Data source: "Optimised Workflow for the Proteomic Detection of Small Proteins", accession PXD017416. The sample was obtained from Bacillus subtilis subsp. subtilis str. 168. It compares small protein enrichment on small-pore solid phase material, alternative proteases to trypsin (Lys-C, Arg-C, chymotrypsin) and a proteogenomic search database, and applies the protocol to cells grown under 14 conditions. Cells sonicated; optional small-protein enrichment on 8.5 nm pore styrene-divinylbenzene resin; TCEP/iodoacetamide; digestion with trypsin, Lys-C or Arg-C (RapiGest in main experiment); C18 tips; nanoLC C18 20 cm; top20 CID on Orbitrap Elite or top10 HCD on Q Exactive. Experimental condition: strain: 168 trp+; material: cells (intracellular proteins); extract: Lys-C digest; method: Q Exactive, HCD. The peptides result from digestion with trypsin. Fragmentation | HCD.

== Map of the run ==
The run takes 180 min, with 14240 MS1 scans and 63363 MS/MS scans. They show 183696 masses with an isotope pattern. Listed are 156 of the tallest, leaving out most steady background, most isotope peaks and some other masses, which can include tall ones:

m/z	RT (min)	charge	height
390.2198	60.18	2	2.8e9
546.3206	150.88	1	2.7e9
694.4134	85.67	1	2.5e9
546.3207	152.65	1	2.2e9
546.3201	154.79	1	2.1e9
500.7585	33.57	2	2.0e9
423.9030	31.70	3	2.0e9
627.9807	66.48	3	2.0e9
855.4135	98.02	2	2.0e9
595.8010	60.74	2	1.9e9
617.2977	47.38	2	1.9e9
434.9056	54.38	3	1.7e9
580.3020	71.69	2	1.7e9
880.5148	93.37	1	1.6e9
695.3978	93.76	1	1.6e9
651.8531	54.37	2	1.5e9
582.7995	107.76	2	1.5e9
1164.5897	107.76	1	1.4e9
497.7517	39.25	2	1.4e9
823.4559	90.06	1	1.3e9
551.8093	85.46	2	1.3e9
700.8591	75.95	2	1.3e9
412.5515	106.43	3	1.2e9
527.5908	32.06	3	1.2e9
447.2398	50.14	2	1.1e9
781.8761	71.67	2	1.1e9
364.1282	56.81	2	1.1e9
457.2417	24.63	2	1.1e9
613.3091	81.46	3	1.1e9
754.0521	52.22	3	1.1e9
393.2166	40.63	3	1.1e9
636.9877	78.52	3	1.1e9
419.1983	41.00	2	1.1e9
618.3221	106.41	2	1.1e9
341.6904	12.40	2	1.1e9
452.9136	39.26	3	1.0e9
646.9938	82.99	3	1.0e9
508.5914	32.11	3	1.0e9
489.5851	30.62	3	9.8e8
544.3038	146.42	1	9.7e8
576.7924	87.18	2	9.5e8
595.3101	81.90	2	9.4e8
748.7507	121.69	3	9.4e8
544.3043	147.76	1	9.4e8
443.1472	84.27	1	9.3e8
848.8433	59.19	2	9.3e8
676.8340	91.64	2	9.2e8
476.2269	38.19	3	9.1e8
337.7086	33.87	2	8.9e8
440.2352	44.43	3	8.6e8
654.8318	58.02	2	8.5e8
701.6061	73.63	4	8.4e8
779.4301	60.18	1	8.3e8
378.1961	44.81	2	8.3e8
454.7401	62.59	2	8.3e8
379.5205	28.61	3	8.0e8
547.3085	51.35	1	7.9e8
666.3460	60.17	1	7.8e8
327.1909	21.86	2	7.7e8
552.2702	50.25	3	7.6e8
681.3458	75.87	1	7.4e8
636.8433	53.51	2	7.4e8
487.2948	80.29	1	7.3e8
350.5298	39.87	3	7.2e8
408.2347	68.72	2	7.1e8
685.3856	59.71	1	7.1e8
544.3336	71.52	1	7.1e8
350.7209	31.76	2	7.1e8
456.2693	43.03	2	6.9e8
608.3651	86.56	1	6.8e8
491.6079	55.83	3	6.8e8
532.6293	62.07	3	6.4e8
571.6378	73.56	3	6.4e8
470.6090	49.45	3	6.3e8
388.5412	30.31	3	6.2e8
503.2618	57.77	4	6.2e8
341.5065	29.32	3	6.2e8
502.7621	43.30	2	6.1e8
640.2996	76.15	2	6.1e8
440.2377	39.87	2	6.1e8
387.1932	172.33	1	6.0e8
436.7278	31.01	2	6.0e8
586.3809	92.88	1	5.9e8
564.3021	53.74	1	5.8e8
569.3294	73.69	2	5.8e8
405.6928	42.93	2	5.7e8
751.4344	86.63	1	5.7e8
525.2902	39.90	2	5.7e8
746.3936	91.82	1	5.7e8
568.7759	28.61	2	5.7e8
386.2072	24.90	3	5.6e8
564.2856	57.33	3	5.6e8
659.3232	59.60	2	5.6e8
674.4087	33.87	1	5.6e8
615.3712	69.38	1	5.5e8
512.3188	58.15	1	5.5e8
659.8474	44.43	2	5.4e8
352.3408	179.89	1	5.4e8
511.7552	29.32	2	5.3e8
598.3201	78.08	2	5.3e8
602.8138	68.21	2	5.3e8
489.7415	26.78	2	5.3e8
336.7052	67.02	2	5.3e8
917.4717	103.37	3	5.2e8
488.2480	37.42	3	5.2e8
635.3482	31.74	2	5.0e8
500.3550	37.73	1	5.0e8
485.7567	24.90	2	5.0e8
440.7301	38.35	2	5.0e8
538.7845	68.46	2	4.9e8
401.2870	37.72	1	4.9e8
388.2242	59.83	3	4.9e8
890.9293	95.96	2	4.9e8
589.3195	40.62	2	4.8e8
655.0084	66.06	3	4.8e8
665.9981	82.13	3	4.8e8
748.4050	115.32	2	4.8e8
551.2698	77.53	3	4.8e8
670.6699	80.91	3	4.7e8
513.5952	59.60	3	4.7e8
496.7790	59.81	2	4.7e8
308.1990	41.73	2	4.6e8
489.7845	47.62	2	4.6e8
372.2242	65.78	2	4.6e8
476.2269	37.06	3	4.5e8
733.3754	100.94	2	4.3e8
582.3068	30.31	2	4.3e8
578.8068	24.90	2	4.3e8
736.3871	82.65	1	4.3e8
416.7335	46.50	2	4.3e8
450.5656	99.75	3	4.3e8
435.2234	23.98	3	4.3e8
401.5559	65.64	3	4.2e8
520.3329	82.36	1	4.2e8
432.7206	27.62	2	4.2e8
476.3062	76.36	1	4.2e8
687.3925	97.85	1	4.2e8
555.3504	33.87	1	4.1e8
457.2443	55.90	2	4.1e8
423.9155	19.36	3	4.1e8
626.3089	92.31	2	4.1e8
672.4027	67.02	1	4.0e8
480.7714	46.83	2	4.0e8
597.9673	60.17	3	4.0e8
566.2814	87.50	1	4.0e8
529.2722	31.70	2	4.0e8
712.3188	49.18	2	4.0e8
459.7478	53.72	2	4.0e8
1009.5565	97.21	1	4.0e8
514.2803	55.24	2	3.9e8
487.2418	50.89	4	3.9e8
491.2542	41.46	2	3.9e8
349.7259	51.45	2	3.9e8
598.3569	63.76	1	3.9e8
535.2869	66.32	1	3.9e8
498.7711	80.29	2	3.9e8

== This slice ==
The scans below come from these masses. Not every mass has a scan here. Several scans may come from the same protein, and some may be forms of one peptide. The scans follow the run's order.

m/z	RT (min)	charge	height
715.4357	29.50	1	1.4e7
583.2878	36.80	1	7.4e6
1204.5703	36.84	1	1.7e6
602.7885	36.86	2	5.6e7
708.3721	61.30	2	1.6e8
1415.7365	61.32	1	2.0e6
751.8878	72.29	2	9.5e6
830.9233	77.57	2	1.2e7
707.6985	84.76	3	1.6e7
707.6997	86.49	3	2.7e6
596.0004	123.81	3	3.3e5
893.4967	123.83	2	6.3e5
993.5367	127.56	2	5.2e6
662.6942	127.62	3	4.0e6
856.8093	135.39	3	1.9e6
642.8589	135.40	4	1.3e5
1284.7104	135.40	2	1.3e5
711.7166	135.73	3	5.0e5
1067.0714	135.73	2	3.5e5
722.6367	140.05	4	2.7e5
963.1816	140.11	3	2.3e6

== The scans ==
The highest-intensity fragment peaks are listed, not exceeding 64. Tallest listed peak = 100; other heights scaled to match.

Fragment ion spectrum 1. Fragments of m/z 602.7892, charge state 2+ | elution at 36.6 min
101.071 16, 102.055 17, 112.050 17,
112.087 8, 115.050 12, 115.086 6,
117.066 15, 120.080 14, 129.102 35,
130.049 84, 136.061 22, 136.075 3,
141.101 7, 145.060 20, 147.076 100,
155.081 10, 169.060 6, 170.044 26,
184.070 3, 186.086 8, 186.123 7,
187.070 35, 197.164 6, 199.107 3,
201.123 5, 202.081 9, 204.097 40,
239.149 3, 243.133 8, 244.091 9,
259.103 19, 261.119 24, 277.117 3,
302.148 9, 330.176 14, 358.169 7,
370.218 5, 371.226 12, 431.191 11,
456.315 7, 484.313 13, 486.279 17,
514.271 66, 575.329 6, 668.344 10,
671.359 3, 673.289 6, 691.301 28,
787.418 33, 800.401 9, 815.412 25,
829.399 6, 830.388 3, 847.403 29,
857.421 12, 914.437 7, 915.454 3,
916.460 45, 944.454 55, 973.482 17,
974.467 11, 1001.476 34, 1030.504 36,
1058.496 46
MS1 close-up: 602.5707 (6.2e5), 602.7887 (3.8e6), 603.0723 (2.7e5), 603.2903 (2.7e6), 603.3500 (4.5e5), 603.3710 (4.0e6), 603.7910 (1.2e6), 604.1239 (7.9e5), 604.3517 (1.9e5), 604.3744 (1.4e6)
Best hit: SGGGVRPGFEGGQ
Probability: 0.99
Source protein: Large ribosomal subunit protein uL15 (rplO, P19946)
Fragment matches:
101.071,Imm-Q
102.055,Imm-E
112.087,Imm-R-NH3
115.050,internal GG
117.066,a(2)
120.080,Imm-F
130.049,y(1)-NH3
145.060,b(2)
147.076,y(1)
155.081,internal PG
184.070,b(3)-H2O
186.086,y(2)-H2O
187.070,y(2)-NH3
202.081,b(3)
204.097,y(2)
244.091,y(3)-NH3
259.103,b(4)
261.119,y(3)
277.117,internal FE
302.148,internal PGF
330.176,a(5)
358.169,b(5)
370.218,internal GGVR
431.191,internal PGFE
486.279,a(6)
514.271,b(6)
668.344,b(8)
673.289,y(7)-H2O
691.301,y(7)
787.418,a(9)
815.412,b(9)
829.399,y(8)-H2O
847.403,y(8)
916.460,a(10)
944.454,b(10)
973.482,a(11)
1001.476,b(11)
1030.504,a(12)
1058.496,b(12)

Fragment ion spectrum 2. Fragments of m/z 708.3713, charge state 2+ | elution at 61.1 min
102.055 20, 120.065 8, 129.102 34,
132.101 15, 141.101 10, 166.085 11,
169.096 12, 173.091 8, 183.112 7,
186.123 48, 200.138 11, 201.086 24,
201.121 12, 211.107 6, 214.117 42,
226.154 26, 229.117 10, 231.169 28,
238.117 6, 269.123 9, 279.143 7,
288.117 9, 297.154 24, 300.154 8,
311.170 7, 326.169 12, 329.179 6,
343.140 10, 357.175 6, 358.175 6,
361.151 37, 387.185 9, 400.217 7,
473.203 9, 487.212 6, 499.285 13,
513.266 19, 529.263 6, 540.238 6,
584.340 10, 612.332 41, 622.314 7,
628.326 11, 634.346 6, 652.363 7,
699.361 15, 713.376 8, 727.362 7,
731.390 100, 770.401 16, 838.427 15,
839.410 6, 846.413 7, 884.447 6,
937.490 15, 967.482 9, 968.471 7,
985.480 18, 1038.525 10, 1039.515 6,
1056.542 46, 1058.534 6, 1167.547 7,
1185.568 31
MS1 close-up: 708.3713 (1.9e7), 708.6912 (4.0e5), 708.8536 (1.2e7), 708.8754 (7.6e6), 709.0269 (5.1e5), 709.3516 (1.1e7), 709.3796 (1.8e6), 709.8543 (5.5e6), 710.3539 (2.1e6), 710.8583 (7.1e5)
Best hit: AKEAVEAAGGTAEVI
Probability: 0.99
Source protein: Large ribosomal subunit protein uL15 (rplO, P19946)
Fragment matches:
102.055,Imm-E
132.101,y(1)
183.112,b(2)-NH3
200.138,b(2)
231.169,y(2)
300.154,internal EAV
311.170,b(3)-H2O
329.179,b(3)
400.217,b(4)
499.285,b(5)
628.326,b(6)
699.361,b(7)
770.401,b(8)
884.447,b(10)
967.482,b(11)-H2O
968.471,b(11)-NH3
1038.525,b(12)-H2O
1167.547,b(13)-H2O
1185.568,b(13)

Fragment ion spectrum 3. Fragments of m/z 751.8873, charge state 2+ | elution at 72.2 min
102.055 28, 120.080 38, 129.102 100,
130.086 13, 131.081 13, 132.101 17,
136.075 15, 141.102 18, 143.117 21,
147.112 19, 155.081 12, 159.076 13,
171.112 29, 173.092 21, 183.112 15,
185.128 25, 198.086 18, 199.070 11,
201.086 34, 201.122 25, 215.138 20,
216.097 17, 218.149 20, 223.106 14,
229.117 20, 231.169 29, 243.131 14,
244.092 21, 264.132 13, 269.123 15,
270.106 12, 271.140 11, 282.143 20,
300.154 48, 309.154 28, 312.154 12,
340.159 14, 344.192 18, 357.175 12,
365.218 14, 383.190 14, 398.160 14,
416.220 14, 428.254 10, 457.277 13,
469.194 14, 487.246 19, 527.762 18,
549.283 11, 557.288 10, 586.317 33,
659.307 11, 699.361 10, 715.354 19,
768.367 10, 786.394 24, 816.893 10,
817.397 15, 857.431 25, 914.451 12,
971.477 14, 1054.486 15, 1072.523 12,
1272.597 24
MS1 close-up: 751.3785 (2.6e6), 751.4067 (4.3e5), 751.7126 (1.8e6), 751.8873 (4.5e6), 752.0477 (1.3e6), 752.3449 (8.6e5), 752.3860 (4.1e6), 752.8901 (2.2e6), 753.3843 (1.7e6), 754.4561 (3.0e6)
Compared with scan 2, this peptide measures about 87.03 Da heavier. Shared peaks include that scan's y(1) and y(2). Moved by the same mass: scan 2's b(4) to 487.246 (b(5) here), b(5) to 586.317 (b(6) here), b(6) to 715.354 (b(7) here), b(7) to 786.394 (b(8) here), b(8) to 857.431 (b(9) here).
Best hit: SAKEAVEAAGGTAEVI
Probability: 0.99
Source protein: Large ribosomal subunit protein uL15 (rplO, P19946)
Fragment matches:
102.055,Imm-E
131.081,a(2)
132.101,y(1)
159.076,b(2)
198.086,internal GGT-H2O
216.097,internal GGT
231.169,y(2)
282.143,internal EAV-H2O
300.154,internal EAV
487.246,b(5)
527.762,b(12)-H2O^2
586.317,b(6)
699.361,y(8)-H2O
715.354,b(7)
786.394,b(8)
857.431,b(9)
914.451,b(10)
971.477,b(11)
1072.523,b(12)
1272.597,b(14)

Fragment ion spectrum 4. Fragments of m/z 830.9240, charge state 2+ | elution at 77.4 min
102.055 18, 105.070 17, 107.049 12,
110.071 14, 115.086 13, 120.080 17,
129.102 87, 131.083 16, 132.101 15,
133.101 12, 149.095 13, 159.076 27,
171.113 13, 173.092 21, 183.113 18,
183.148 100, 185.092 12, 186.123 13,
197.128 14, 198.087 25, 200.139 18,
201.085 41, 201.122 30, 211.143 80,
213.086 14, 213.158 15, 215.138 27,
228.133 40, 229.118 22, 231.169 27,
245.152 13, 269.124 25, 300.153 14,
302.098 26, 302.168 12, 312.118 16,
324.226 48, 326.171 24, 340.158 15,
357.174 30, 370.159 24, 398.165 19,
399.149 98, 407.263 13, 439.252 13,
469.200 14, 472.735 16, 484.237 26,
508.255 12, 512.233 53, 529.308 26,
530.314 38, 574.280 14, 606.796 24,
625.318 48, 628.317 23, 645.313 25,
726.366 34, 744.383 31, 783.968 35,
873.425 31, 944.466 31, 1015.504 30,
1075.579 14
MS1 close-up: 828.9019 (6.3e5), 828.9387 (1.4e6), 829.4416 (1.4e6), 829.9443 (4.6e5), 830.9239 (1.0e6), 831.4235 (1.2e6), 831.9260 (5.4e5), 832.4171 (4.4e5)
Compared with scan 3, this peptide measures about 158.07 Da heavier. The peaks in common include scan 3's b(2), y(1) and y(2). Shifted by that mass: that scan's b(5) to 645.313 (b(7) here), b(6) to 744.383 (b(8) here), b(7) to 873.425 (b(9) here), b(8) to 944.466 (b(10) here), b(9) to 1015.504 (b(11) here).
Best hit: SASAKEAVEAAGGTAEVI
Probability: 0.99
Source protein: Large ribosomal subunit protein uL15 (rplO, P19946)
Fragment matches:
102.055,Imm-E
131.083,a(2)
132.101,y(1)
159.076,b(2)
213.158,y(2)-H2O
231.169,y(2)
472.735,b(10)^2
508.255,b(11)^2
574.280,b(6)
606.796,b(14)-H2O^2
645.313,b(7)
726.366,b(8)-H2O
744.383,b(8)
873.425,b(9)
944.466,b(10)
1015.504,b(11)

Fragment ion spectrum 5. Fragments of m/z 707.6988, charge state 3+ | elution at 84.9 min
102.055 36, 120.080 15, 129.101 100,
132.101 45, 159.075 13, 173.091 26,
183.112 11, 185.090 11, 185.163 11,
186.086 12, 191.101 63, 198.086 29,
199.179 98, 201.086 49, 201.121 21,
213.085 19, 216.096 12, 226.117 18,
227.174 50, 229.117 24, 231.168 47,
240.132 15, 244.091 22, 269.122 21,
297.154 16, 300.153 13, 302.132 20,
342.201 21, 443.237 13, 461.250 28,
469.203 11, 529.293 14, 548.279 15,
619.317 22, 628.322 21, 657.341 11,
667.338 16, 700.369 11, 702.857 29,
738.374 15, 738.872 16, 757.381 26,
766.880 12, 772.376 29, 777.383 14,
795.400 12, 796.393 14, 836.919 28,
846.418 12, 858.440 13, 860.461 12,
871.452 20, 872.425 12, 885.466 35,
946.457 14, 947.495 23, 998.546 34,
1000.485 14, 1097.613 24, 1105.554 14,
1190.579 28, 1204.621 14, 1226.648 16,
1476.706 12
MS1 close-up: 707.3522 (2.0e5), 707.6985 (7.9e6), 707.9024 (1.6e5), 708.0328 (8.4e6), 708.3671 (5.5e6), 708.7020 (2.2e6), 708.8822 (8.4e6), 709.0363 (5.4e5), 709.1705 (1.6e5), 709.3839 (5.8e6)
Compared with scan 4, this peptide measures about 460.24 Da heavier. Recurring here: scan 4's y(1) and y(2). Shifted by that mass, divided by the ion's charge: that scan's b(2) to 619.317 (b(6) here), b(7) to 1105.554 (b(11) here), b(8) to 1204.621 (b(12) here), b(10)^2 to 702.857 (b(14)^2 here), b(11)^2 to 738.374 (b(15)^2 here).
Best hit: ANKFSASAKEAVEAAGGTAEVI
Probability: 0.99
Source protein: Large ribosomal subunit protein uL15 (rplO, P19946)
Fragment matches:
102.055,Imm-E
120.080,Imm-F
132.101,y(1)
186.086,b(2)
198.086,internal GGT-H2O
216.096,internal GGT
231.168,y(2)
297.154,b(3)-NH3
300.153,internal EAV
302.132,internal TAE
342.201,y(3)-H2O
443.237,b(4)-H2O
461.250,b(4)
548.279,b(5)
619.317,b(6)
628.322,y(7)-H2O
667.338,b(13)^2
702.857,b(14)^2
738.374,b(15)^2
738.872,b(15)^2 13C
766.880,b(16)^2
777.383,b(8)
795.400,b(17)^2
836.919,b(18)-H2O^2
872.425,b(19)-H2O^2
1105.554,b(11)
1204.621,b(12)

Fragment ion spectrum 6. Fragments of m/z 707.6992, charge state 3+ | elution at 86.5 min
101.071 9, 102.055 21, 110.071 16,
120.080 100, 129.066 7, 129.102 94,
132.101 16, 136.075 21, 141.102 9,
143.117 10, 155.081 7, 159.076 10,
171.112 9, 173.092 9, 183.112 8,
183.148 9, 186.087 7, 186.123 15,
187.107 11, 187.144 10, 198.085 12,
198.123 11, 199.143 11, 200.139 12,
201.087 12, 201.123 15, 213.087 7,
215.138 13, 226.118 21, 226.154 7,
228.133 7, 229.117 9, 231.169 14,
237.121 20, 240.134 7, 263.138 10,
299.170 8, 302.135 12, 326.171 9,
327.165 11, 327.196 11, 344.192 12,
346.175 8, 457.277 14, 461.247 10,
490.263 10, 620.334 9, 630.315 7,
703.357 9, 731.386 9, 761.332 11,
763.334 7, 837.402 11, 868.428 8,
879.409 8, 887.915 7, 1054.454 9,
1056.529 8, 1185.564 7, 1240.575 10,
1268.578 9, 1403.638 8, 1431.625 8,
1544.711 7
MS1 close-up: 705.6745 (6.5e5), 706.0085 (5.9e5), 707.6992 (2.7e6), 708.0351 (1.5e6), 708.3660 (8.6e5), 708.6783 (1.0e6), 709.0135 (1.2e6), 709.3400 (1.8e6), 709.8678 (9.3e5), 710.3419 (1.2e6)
The same precursor as scan 5, but 2 min later. Shared peaks include that scan's b(2), b(4), y(1) and y(2).
Best hit: ANKFSASAKEAVEAAGGTAEVI
Probability: 0.60
Source protein: Large ribosomal subunit protein uL15 (rplO, P19946), if the peptide is right
Fragment matches:
102.055,Imm-E
120.080,Imm-F
132.101,y(1)
186.087,b(2)
231.169,y(2)
461.247,b(4)
837.402,b(18)-NH3^2

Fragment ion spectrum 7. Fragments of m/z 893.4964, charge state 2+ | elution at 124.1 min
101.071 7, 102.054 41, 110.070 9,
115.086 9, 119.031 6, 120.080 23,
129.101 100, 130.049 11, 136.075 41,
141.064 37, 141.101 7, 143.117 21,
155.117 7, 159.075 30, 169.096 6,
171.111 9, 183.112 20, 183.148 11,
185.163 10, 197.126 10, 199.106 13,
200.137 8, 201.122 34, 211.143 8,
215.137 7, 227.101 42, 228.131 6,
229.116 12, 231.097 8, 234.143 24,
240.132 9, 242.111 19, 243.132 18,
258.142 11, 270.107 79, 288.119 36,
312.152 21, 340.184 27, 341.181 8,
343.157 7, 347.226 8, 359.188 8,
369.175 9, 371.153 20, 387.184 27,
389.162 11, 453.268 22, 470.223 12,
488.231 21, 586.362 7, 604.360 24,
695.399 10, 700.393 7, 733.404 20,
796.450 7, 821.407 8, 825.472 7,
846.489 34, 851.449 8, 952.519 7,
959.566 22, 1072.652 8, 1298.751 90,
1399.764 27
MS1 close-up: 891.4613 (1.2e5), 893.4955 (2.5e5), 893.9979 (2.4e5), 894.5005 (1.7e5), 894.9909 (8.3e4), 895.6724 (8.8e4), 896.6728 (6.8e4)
Best hit: GTEVTPELLLETGVISK
Probability: 0.99
Source protein: Large ribosomal subunit protein uL15 (rplO, P19946)
Fragment matches:
102.054,Imm-E
129.101,y(1)-H2O
141.064,b(2)-H2O
159.075,b(2)
234.143,y(2)
240.132,internal TGV-H2O
258.142,internal TGV
270.107,b(3)-H2O
288.119,b(3)
340.184,internal PEL
347.226,y(3)
359.188,a(4)
369.175,b(4)-H2O
387.184,b(4)
453.268,internal PELL
470.223,b(5)-H2O
488.231,b(5)
604.360,y(6)
700.393,y(13)^2
733.404,y(7)
846.489,y(8)
959.566,y(9)
1072.652,y(10)
1298.751,y(12)

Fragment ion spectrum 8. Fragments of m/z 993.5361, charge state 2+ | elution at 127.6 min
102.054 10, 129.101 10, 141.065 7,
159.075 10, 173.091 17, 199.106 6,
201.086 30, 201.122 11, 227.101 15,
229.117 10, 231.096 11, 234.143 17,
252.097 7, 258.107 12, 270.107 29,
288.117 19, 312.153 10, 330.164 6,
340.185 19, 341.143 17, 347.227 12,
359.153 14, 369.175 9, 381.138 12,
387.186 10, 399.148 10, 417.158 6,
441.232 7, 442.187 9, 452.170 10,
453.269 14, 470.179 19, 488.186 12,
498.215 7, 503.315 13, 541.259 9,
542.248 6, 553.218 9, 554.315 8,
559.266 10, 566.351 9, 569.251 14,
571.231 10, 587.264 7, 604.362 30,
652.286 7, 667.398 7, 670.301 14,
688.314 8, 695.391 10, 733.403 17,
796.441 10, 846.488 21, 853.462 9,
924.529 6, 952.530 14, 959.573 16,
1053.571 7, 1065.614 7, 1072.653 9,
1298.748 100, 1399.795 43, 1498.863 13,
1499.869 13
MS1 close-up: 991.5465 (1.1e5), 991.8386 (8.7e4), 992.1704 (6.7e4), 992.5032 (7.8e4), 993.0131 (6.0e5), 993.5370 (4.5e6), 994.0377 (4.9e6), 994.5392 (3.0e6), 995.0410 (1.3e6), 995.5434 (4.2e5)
Relative to scan 7, this peptide measures about 200.08 Da heavier. Shared peaks include scan 7's y(2), y(3), y(6), y(7), y(8), y(9), y(10) and y(12). Shifted by that mass: scan 7's b(2) to 359.153 (b(4) here), b(4) to 587.264 (b(6) here), b(5) to 688.314 (b(7) here).
Best hit: AEGTEVTPELLLETGVISK
Probability: 0.99
Source protein: Large ribosomal subunit protein uL15 (rplO, P19946)
Fragment matches:
102.054,Imm-E
129.101,y(1)-H2O
141.065,internal GT-H2O
159.075,internal GT
173.091,a(2)
199.106,internal TP
201.086,b(2)
201.122,internal VT
227.101,internal PE
229.117,internal EV
231.096,internal TE
234.143,y(2)
258.107,b(3)
270.107,internal EGT-H2O
288.117,internal EGT
312.153,internal TEV-H2O
330.164,internal TEV
340.185,internal PEL
341.143,b(4)-H2O
347.227,y(3)
359.153,b(4)
387.186,internal GTEV
417.158,internal EGTE
441.232,internal TPEL
453.269,internal PELL
503.315,y(5)
559.266,a(6)
566.351,internal PELLL
569.251,b(6)-H2O
587.264,b(6)
604.362,y(6)
670.301,b(7)-H2O
688.314,b(7)
695.391,internal PELLLE
733.403,y(7)
846.488,y(8)
959.573,y(9)
1072.653,y(10)
1298.748,y(12)
1399.795,y(13)
1498.863,y(14)
1499.869,y(14) 13C

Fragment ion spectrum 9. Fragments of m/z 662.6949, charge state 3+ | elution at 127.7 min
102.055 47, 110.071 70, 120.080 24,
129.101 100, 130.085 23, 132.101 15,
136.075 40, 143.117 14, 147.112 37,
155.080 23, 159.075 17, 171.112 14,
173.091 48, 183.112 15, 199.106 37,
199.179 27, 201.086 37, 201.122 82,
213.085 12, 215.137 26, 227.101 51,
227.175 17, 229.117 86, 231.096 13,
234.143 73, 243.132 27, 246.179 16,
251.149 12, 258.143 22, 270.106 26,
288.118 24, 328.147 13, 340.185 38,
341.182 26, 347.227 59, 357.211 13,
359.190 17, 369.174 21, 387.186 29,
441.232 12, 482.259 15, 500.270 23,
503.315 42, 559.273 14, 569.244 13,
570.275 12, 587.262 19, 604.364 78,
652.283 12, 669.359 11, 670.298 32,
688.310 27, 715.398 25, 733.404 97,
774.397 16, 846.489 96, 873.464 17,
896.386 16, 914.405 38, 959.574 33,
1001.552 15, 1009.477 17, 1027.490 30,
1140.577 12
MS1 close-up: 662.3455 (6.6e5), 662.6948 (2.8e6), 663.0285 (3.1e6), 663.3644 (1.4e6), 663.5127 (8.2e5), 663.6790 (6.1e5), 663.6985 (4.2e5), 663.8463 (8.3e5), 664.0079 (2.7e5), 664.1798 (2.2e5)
Same neutral mass as scan 8, in a different charge state and at about the same time. The peaks in common include scan 8's b(7), y(2), y(3), y(5), y(6), y(7), y(8) and y(9).
Best hit: AEGTEVTPELLLETGVISK
Probability: 0.99
Source protein: Large ribosomal subunit protein uL15 (rplO, P19946)
Fragment matches:
102.055,Imm-E
129.101,y(1)-H2O
130.085,y(1)-NH3
147.112,y(1)
159.075,internal GT
171.112,internal TP-CO
173.091,a(2)
183.112,internal VT-H2O
199.106,internal TP
199.179,internal LL-CO
201.086,b(2)
201.122,internal VT
213.085,internal TE-H2O
215.137,y(4)-NH3^2
227.101,internal PE
227.175,internal LL
229.117,internal EV
231.096,internal TE
234.143,y(2)
243.132,internal EL
258.143,internal TGV
270.106,internal EGT-H2O
288.118,internal EGT
328.147,internal TPE
340.185,internal PEL
347.227,y(3)
357.211,internal GVIS
387.186,internal GTEV
441.232,internal TPEL
503.315,y(5)
587.262,b(6)
604.364,y(6)
670.298,b(7)-H2O
688.310,b(7)
715.398,y(7)-H2O
733.404,y(7)
846.489,y(8)
896.386,b(9)-H2O
914.405,b(9)
959.574,y(9)
1009.477,b(10)-H2O
1027.490,b(10)
1140.577,b(11)

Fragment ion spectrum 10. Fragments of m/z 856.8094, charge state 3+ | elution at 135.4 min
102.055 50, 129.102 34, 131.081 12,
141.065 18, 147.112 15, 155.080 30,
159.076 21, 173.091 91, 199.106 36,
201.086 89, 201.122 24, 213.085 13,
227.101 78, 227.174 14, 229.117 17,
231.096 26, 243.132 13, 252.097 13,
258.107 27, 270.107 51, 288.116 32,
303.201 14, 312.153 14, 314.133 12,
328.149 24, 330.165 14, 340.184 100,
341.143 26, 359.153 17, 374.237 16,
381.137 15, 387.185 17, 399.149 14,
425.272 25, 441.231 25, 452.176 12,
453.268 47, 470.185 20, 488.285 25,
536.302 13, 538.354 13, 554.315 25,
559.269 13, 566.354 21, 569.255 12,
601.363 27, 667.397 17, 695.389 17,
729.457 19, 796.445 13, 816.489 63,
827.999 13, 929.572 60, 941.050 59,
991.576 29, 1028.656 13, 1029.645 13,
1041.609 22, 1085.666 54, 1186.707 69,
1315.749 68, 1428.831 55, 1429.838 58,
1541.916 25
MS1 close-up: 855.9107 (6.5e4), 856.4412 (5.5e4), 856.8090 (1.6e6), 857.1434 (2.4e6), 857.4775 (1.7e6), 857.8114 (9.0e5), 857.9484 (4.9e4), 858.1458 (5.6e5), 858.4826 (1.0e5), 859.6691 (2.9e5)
Compared with scan 9, the neutral mass is about 582.34 Da heavier. The peaks in common include that scan's b(2) and y(1). Shifted by that mass: that scan's y(2) to 816.489 (y(8) here), y(3) to 929.572 (y(9) here), y(5) to 1085.666 (y(11) here), y(6) to 1186.707 (y(12) here), y(7) to 1315.749 (y(13) here).
Best hit: AEGTEVTPELLLETGVISKLNAGVK
Probability: 0.99
Source protein: Large ribosomal subunit protein uL15 (rplO, P19946)
Fragment matches:
102.055,Imm-E
129.102,y(1)-H2O
131.081,internal GT-CO
141.065,internal GT-H2O
147.112,y(1)
159.076,internal GT
173.091,a(2)
199.106,internal TP
201.086,b(2)
201.122,internal VT
213.085,internal TE-H2O
227.101,internal PE
227.174,internal LL
229.117,internal EV
231.096,internal TE
243.132,internal EL
258.107,b(3)
270.107,internal EGT-H2O
288.116,internal EGT
303.201,y(3)
312.153,internal TEV-H2O
328.149,internal TPE
330.165,internal TEV
340.184,internal PEL
341.143,b(4)-H2O
359.153,b(4)
374.237,y(4)
387.185,internal GTEV
441.231,internal TPEL
453.268,internal PELL
470.185,b(5)-H2O
566.354,internal PELLL
569.255,b(6)-H2O
601.363,y(6)
695.389,internal PELLLE
729.457,y(7)
816.489,y(8)
827.999,y(16)^2
929.572,y(9)
941.050,y(18)^2
991.576,y(19)^2
1085.666,y(11)
1186.707,y(12)
1315.749,y(13)
1428.831,y(14)
1429.838,y(14) 13C
1541.916,y(15)

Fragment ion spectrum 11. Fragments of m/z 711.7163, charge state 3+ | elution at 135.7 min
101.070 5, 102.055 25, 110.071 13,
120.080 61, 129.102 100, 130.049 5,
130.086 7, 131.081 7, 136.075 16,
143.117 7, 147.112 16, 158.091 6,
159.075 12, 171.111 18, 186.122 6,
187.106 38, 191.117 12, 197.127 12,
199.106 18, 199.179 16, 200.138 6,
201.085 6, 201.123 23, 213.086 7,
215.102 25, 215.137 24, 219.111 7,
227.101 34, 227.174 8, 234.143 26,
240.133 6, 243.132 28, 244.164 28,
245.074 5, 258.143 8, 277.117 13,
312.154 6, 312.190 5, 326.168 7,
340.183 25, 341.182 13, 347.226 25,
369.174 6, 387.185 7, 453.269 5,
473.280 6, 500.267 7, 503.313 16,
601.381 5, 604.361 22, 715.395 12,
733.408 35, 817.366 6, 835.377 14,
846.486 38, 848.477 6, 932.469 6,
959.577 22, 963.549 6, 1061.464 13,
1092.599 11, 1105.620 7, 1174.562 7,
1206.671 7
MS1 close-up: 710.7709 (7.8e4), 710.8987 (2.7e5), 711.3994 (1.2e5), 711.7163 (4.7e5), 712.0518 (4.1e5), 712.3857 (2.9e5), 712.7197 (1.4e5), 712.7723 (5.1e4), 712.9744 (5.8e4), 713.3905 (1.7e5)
Against scan 9, the neutral mass is about 147.06 Da heavier. Recurring here: that scan's y(1), y(2), y(3), y(5), y(6), y(7), y(8) and y(9). Moved by the same mass: that scan's b(7) to 835.377 (b(8) here), b(9) to 1061.464 (b(10) here), b(10) to 1174.562 (b(11) here).
Best hit: FAEGTEVTPELLLETGVISK
Probability: 0.99
Source protein: Large ribosomal subunit protein uL15 (rplO, P19946)
Fragment matches:
102.055,Imm-E
120.080,Imm-F
129.102,y(1)-H2O
130.086,y(1)-NH3
147.112,y(1)
191.117,a(2)
215.137,y(4)-NH3^2
219.111,b(2)
234.143,y(2)
240.133,internal TGV-H2O
258.143,internal TGV
340.183,internal PEL
347.226,y(3)
387.185,internal GTEV
453.269,internal PELL
503.313,y(5)
604.361,y(6)
715.395,y(7)-H2O
733.408,y(7)
817.366,b(8)-H2O
835.377,b(8)
846.486,y(8)
959.577,y(9)
1061.464,b(10)
1174.562,b(11)

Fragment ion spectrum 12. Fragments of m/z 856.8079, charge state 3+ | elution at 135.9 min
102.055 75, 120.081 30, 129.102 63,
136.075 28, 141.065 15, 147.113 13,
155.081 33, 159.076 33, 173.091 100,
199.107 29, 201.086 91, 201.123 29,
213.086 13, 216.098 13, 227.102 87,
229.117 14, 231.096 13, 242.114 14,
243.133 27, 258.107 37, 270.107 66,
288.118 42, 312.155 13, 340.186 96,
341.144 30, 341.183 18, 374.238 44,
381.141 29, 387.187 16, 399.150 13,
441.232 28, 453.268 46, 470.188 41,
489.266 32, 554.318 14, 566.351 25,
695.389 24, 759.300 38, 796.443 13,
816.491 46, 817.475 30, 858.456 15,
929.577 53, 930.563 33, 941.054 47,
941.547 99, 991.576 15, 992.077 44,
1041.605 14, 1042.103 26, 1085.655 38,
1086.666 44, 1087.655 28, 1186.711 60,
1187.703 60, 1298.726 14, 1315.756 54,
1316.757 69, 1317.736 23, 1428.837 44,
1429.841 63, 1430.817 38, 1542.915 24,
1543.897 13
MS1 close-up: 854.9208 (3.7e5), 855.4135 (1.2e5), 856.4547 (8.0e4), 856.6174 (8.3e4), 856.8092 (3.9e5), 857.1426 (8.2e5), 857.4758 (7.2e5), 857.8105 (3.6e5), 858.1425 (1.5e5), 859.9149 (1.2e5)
The same precursor as scan 10. Shared peaks include scan 10's y(8), y(9), y(11), y(12), y(13), y(14), y(18)^2 and y(19)^2.
Best hit: AEGTEVTPELLLETGVISKLNAGVK
Probability: 0.99
Source protein: Large ribosomal subunit protein uL15 (rplO, P19946)
Fragment matches:
102.055,Imm-E
129.102,y(1)-H2O
147.113,y(1)
173.091,a(2)
201.086,b(2)
258.107,b(3)
270.107,internal EGT-H2O
288.118,internal EGT
340.186,internal PEL
341.144,b(4)-H2O
374.238,y(4)
387.187,internal GTEV
441.232,internal TPEL
453.268,internal PELL
470.188,b(5)-H2O
566.351,internal PELLL
816.491,y(8)
929.577,y(9)
941.054,y(18)^2
991.576,y(19)^2
1085.655,y(11)
1086.666,y(11) 13C
1186.711,y(12)
1298.726,y(13)-NH3
1315.756,y(13)
1316.757,y(13) 13C
1428.837,y(14)
1429.841,y(14) 13C

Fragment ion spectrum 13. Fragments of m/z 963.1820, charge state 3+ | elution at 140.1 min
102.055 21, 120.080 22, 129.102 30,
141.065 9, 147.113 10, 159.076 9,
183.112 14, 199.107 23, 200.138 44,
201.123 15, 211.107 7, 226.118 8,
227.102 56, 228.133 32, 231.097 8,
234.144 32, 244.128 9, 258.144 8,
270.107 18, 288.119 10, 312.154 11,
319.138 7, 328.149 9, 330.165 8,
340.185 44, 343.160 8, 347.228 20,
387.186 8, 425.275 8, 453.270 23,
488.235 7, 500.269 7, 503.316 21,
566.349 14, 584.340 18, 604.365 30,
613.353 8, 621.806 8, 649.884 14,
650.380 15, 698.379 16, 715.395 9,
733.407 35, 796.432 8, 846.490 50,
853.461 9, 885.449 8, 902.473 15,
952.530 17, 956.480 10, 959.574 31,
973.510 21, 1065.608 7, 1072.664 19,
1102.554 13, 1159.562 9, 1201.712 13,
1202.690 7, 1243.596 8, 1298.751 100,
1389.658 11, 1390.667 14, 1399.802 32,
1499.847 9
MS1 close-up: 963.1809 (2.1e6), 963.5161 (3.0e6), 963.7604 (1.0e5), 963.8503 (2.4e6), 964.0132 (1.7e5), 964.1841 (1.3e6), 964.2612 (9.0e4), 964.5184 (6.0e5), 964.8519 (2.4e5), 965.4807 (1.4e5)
Compared with scan 11, the neutral mass is about 754.40 Da heavier. Recurring here: scan 11's y(1), y(2), y(3), y(5), y(6), y(7), y(8) and y(9). Shifted by that mass: scan 11's b(2) to 973.510 (b(9) here).
Best hit: NLDKLNGFAEGTEVTPELLLETGVISK
Probability: 0.99
Source protein: Large ribosomal subunit protein uL15 (rplO, P19946)
Fragment matches:
102.055,Imm-E
120.080,Imm-F
129.102,y(1)-H2O
141.065,internal GT-H2O
147.113,y(1)
159.076,internal GT
183.112,internal VT-H2O
199.107,internal TP
200.138,a(2)
201.123,internal VT
211.107,b(2)-NH3
227.102,internal PE
228.133,b(2)
231.097,internal TE
234.144,y(2)
244.128,internal DK
258.144,internal TGV
270.107,internal EGT-H2O
288.119,internal EGT
312.154,internal TEV-H2O
319.138,internal NGF
328.149,internal TPE
330.165,internal TEV
340.185,internal PEL
343.160,b(3)
347.228,y(3)
387.186,internal GTEV
453.270,internal PELL
503.316,y(5)
566.349,internal PELLL
584.340,b(5)
604.365,y(6)
621.806,b(12)-H2O^2
649.884,y(12)^2
650.380,y(12)^2 13C
698.379,b(6)
715.395,y(7)-H2O
733.407,y(7)
846.490,y(8)
885.449,b(8)-NH3
902.473,b(8)
956.480,b(9)-NH3
959.574,y(9)
973.510,b(9)
1072.664,y(10)
1102.554,b(10)
1159.562,b(11)
1201.712,y(11)
1243.596,b(12)-NH3
1298.751,y(12)
1389.658,b(13)
1390.667,b(13) 13C
1399.802,y(13)

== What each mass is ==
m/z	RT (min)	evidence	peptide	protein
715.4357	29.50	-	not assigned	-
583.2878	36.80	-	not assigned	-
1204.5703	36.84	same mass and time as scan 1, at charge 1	SGGGVRPGFEGGQ	rplO
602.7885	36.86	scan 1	SGGGVRPGFEGGQ	rplO
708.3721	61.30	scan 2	AKEAVEAAGGTAEVI	rplO
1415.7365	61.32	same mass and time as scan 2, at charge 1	AKEAVEAAGGTAEVI	rplO
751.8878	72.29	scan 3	SAKEAVEAAGGTAEVI	rplO
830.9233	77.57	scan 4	SASAKEAVEAAGGTAEVI	rplO
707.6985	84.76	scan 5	ANKFSASAKEAVEAAGGTAEVI	rplO
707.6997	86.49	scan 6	ANKFSASAKEAVEAAGGTAEVI (uncertain)	rplO, if the peptide is right
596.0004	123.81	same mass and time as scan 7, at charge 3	GTEVTPELLLETGVISK	rplO
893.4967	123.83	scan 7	GTEVTPELLLETGVISK	rplO
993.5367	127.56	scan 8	AEGTEVTPELLLETGVISK	rplO
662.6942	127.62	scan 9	AEGTEVTPELLLETGVISK	rplO
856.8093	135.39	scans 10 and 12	AEGTEVTPELLLETGVISKLNAGVK	rplO
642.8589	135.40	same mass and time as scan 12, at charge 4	AEGTEVTPELLLETGVISKLNAGVK	rplO
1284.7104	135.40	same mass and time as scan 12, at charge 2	AEGTEVTPELLLETGVISKLNAGVK	rplO
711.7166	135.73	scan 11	FAEGTEVTPELLLETGVISK	rplO
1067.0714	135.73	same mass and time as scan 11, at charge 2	FAEGTEVTPELLLETGVISK	rplO
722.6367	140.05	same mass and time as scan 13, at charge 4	NLDKLNGFAEGTEVTPELLLETGVISK	rplO
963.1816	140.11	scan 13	NLDKLNGFAEGTEVTPELLLETGVISK	rplO

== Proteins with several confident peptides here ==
- Scans 1, 2, 3, 4, 5, 7, 8, 9, 10, 11, 12 and 13: 10 peptides of Large ribosomal subunit protein uL15 (rplO, P19946). These scans cover residues 42-54, 78-110 and 125-146 of its 146 residues. Scan 6 may belong here too.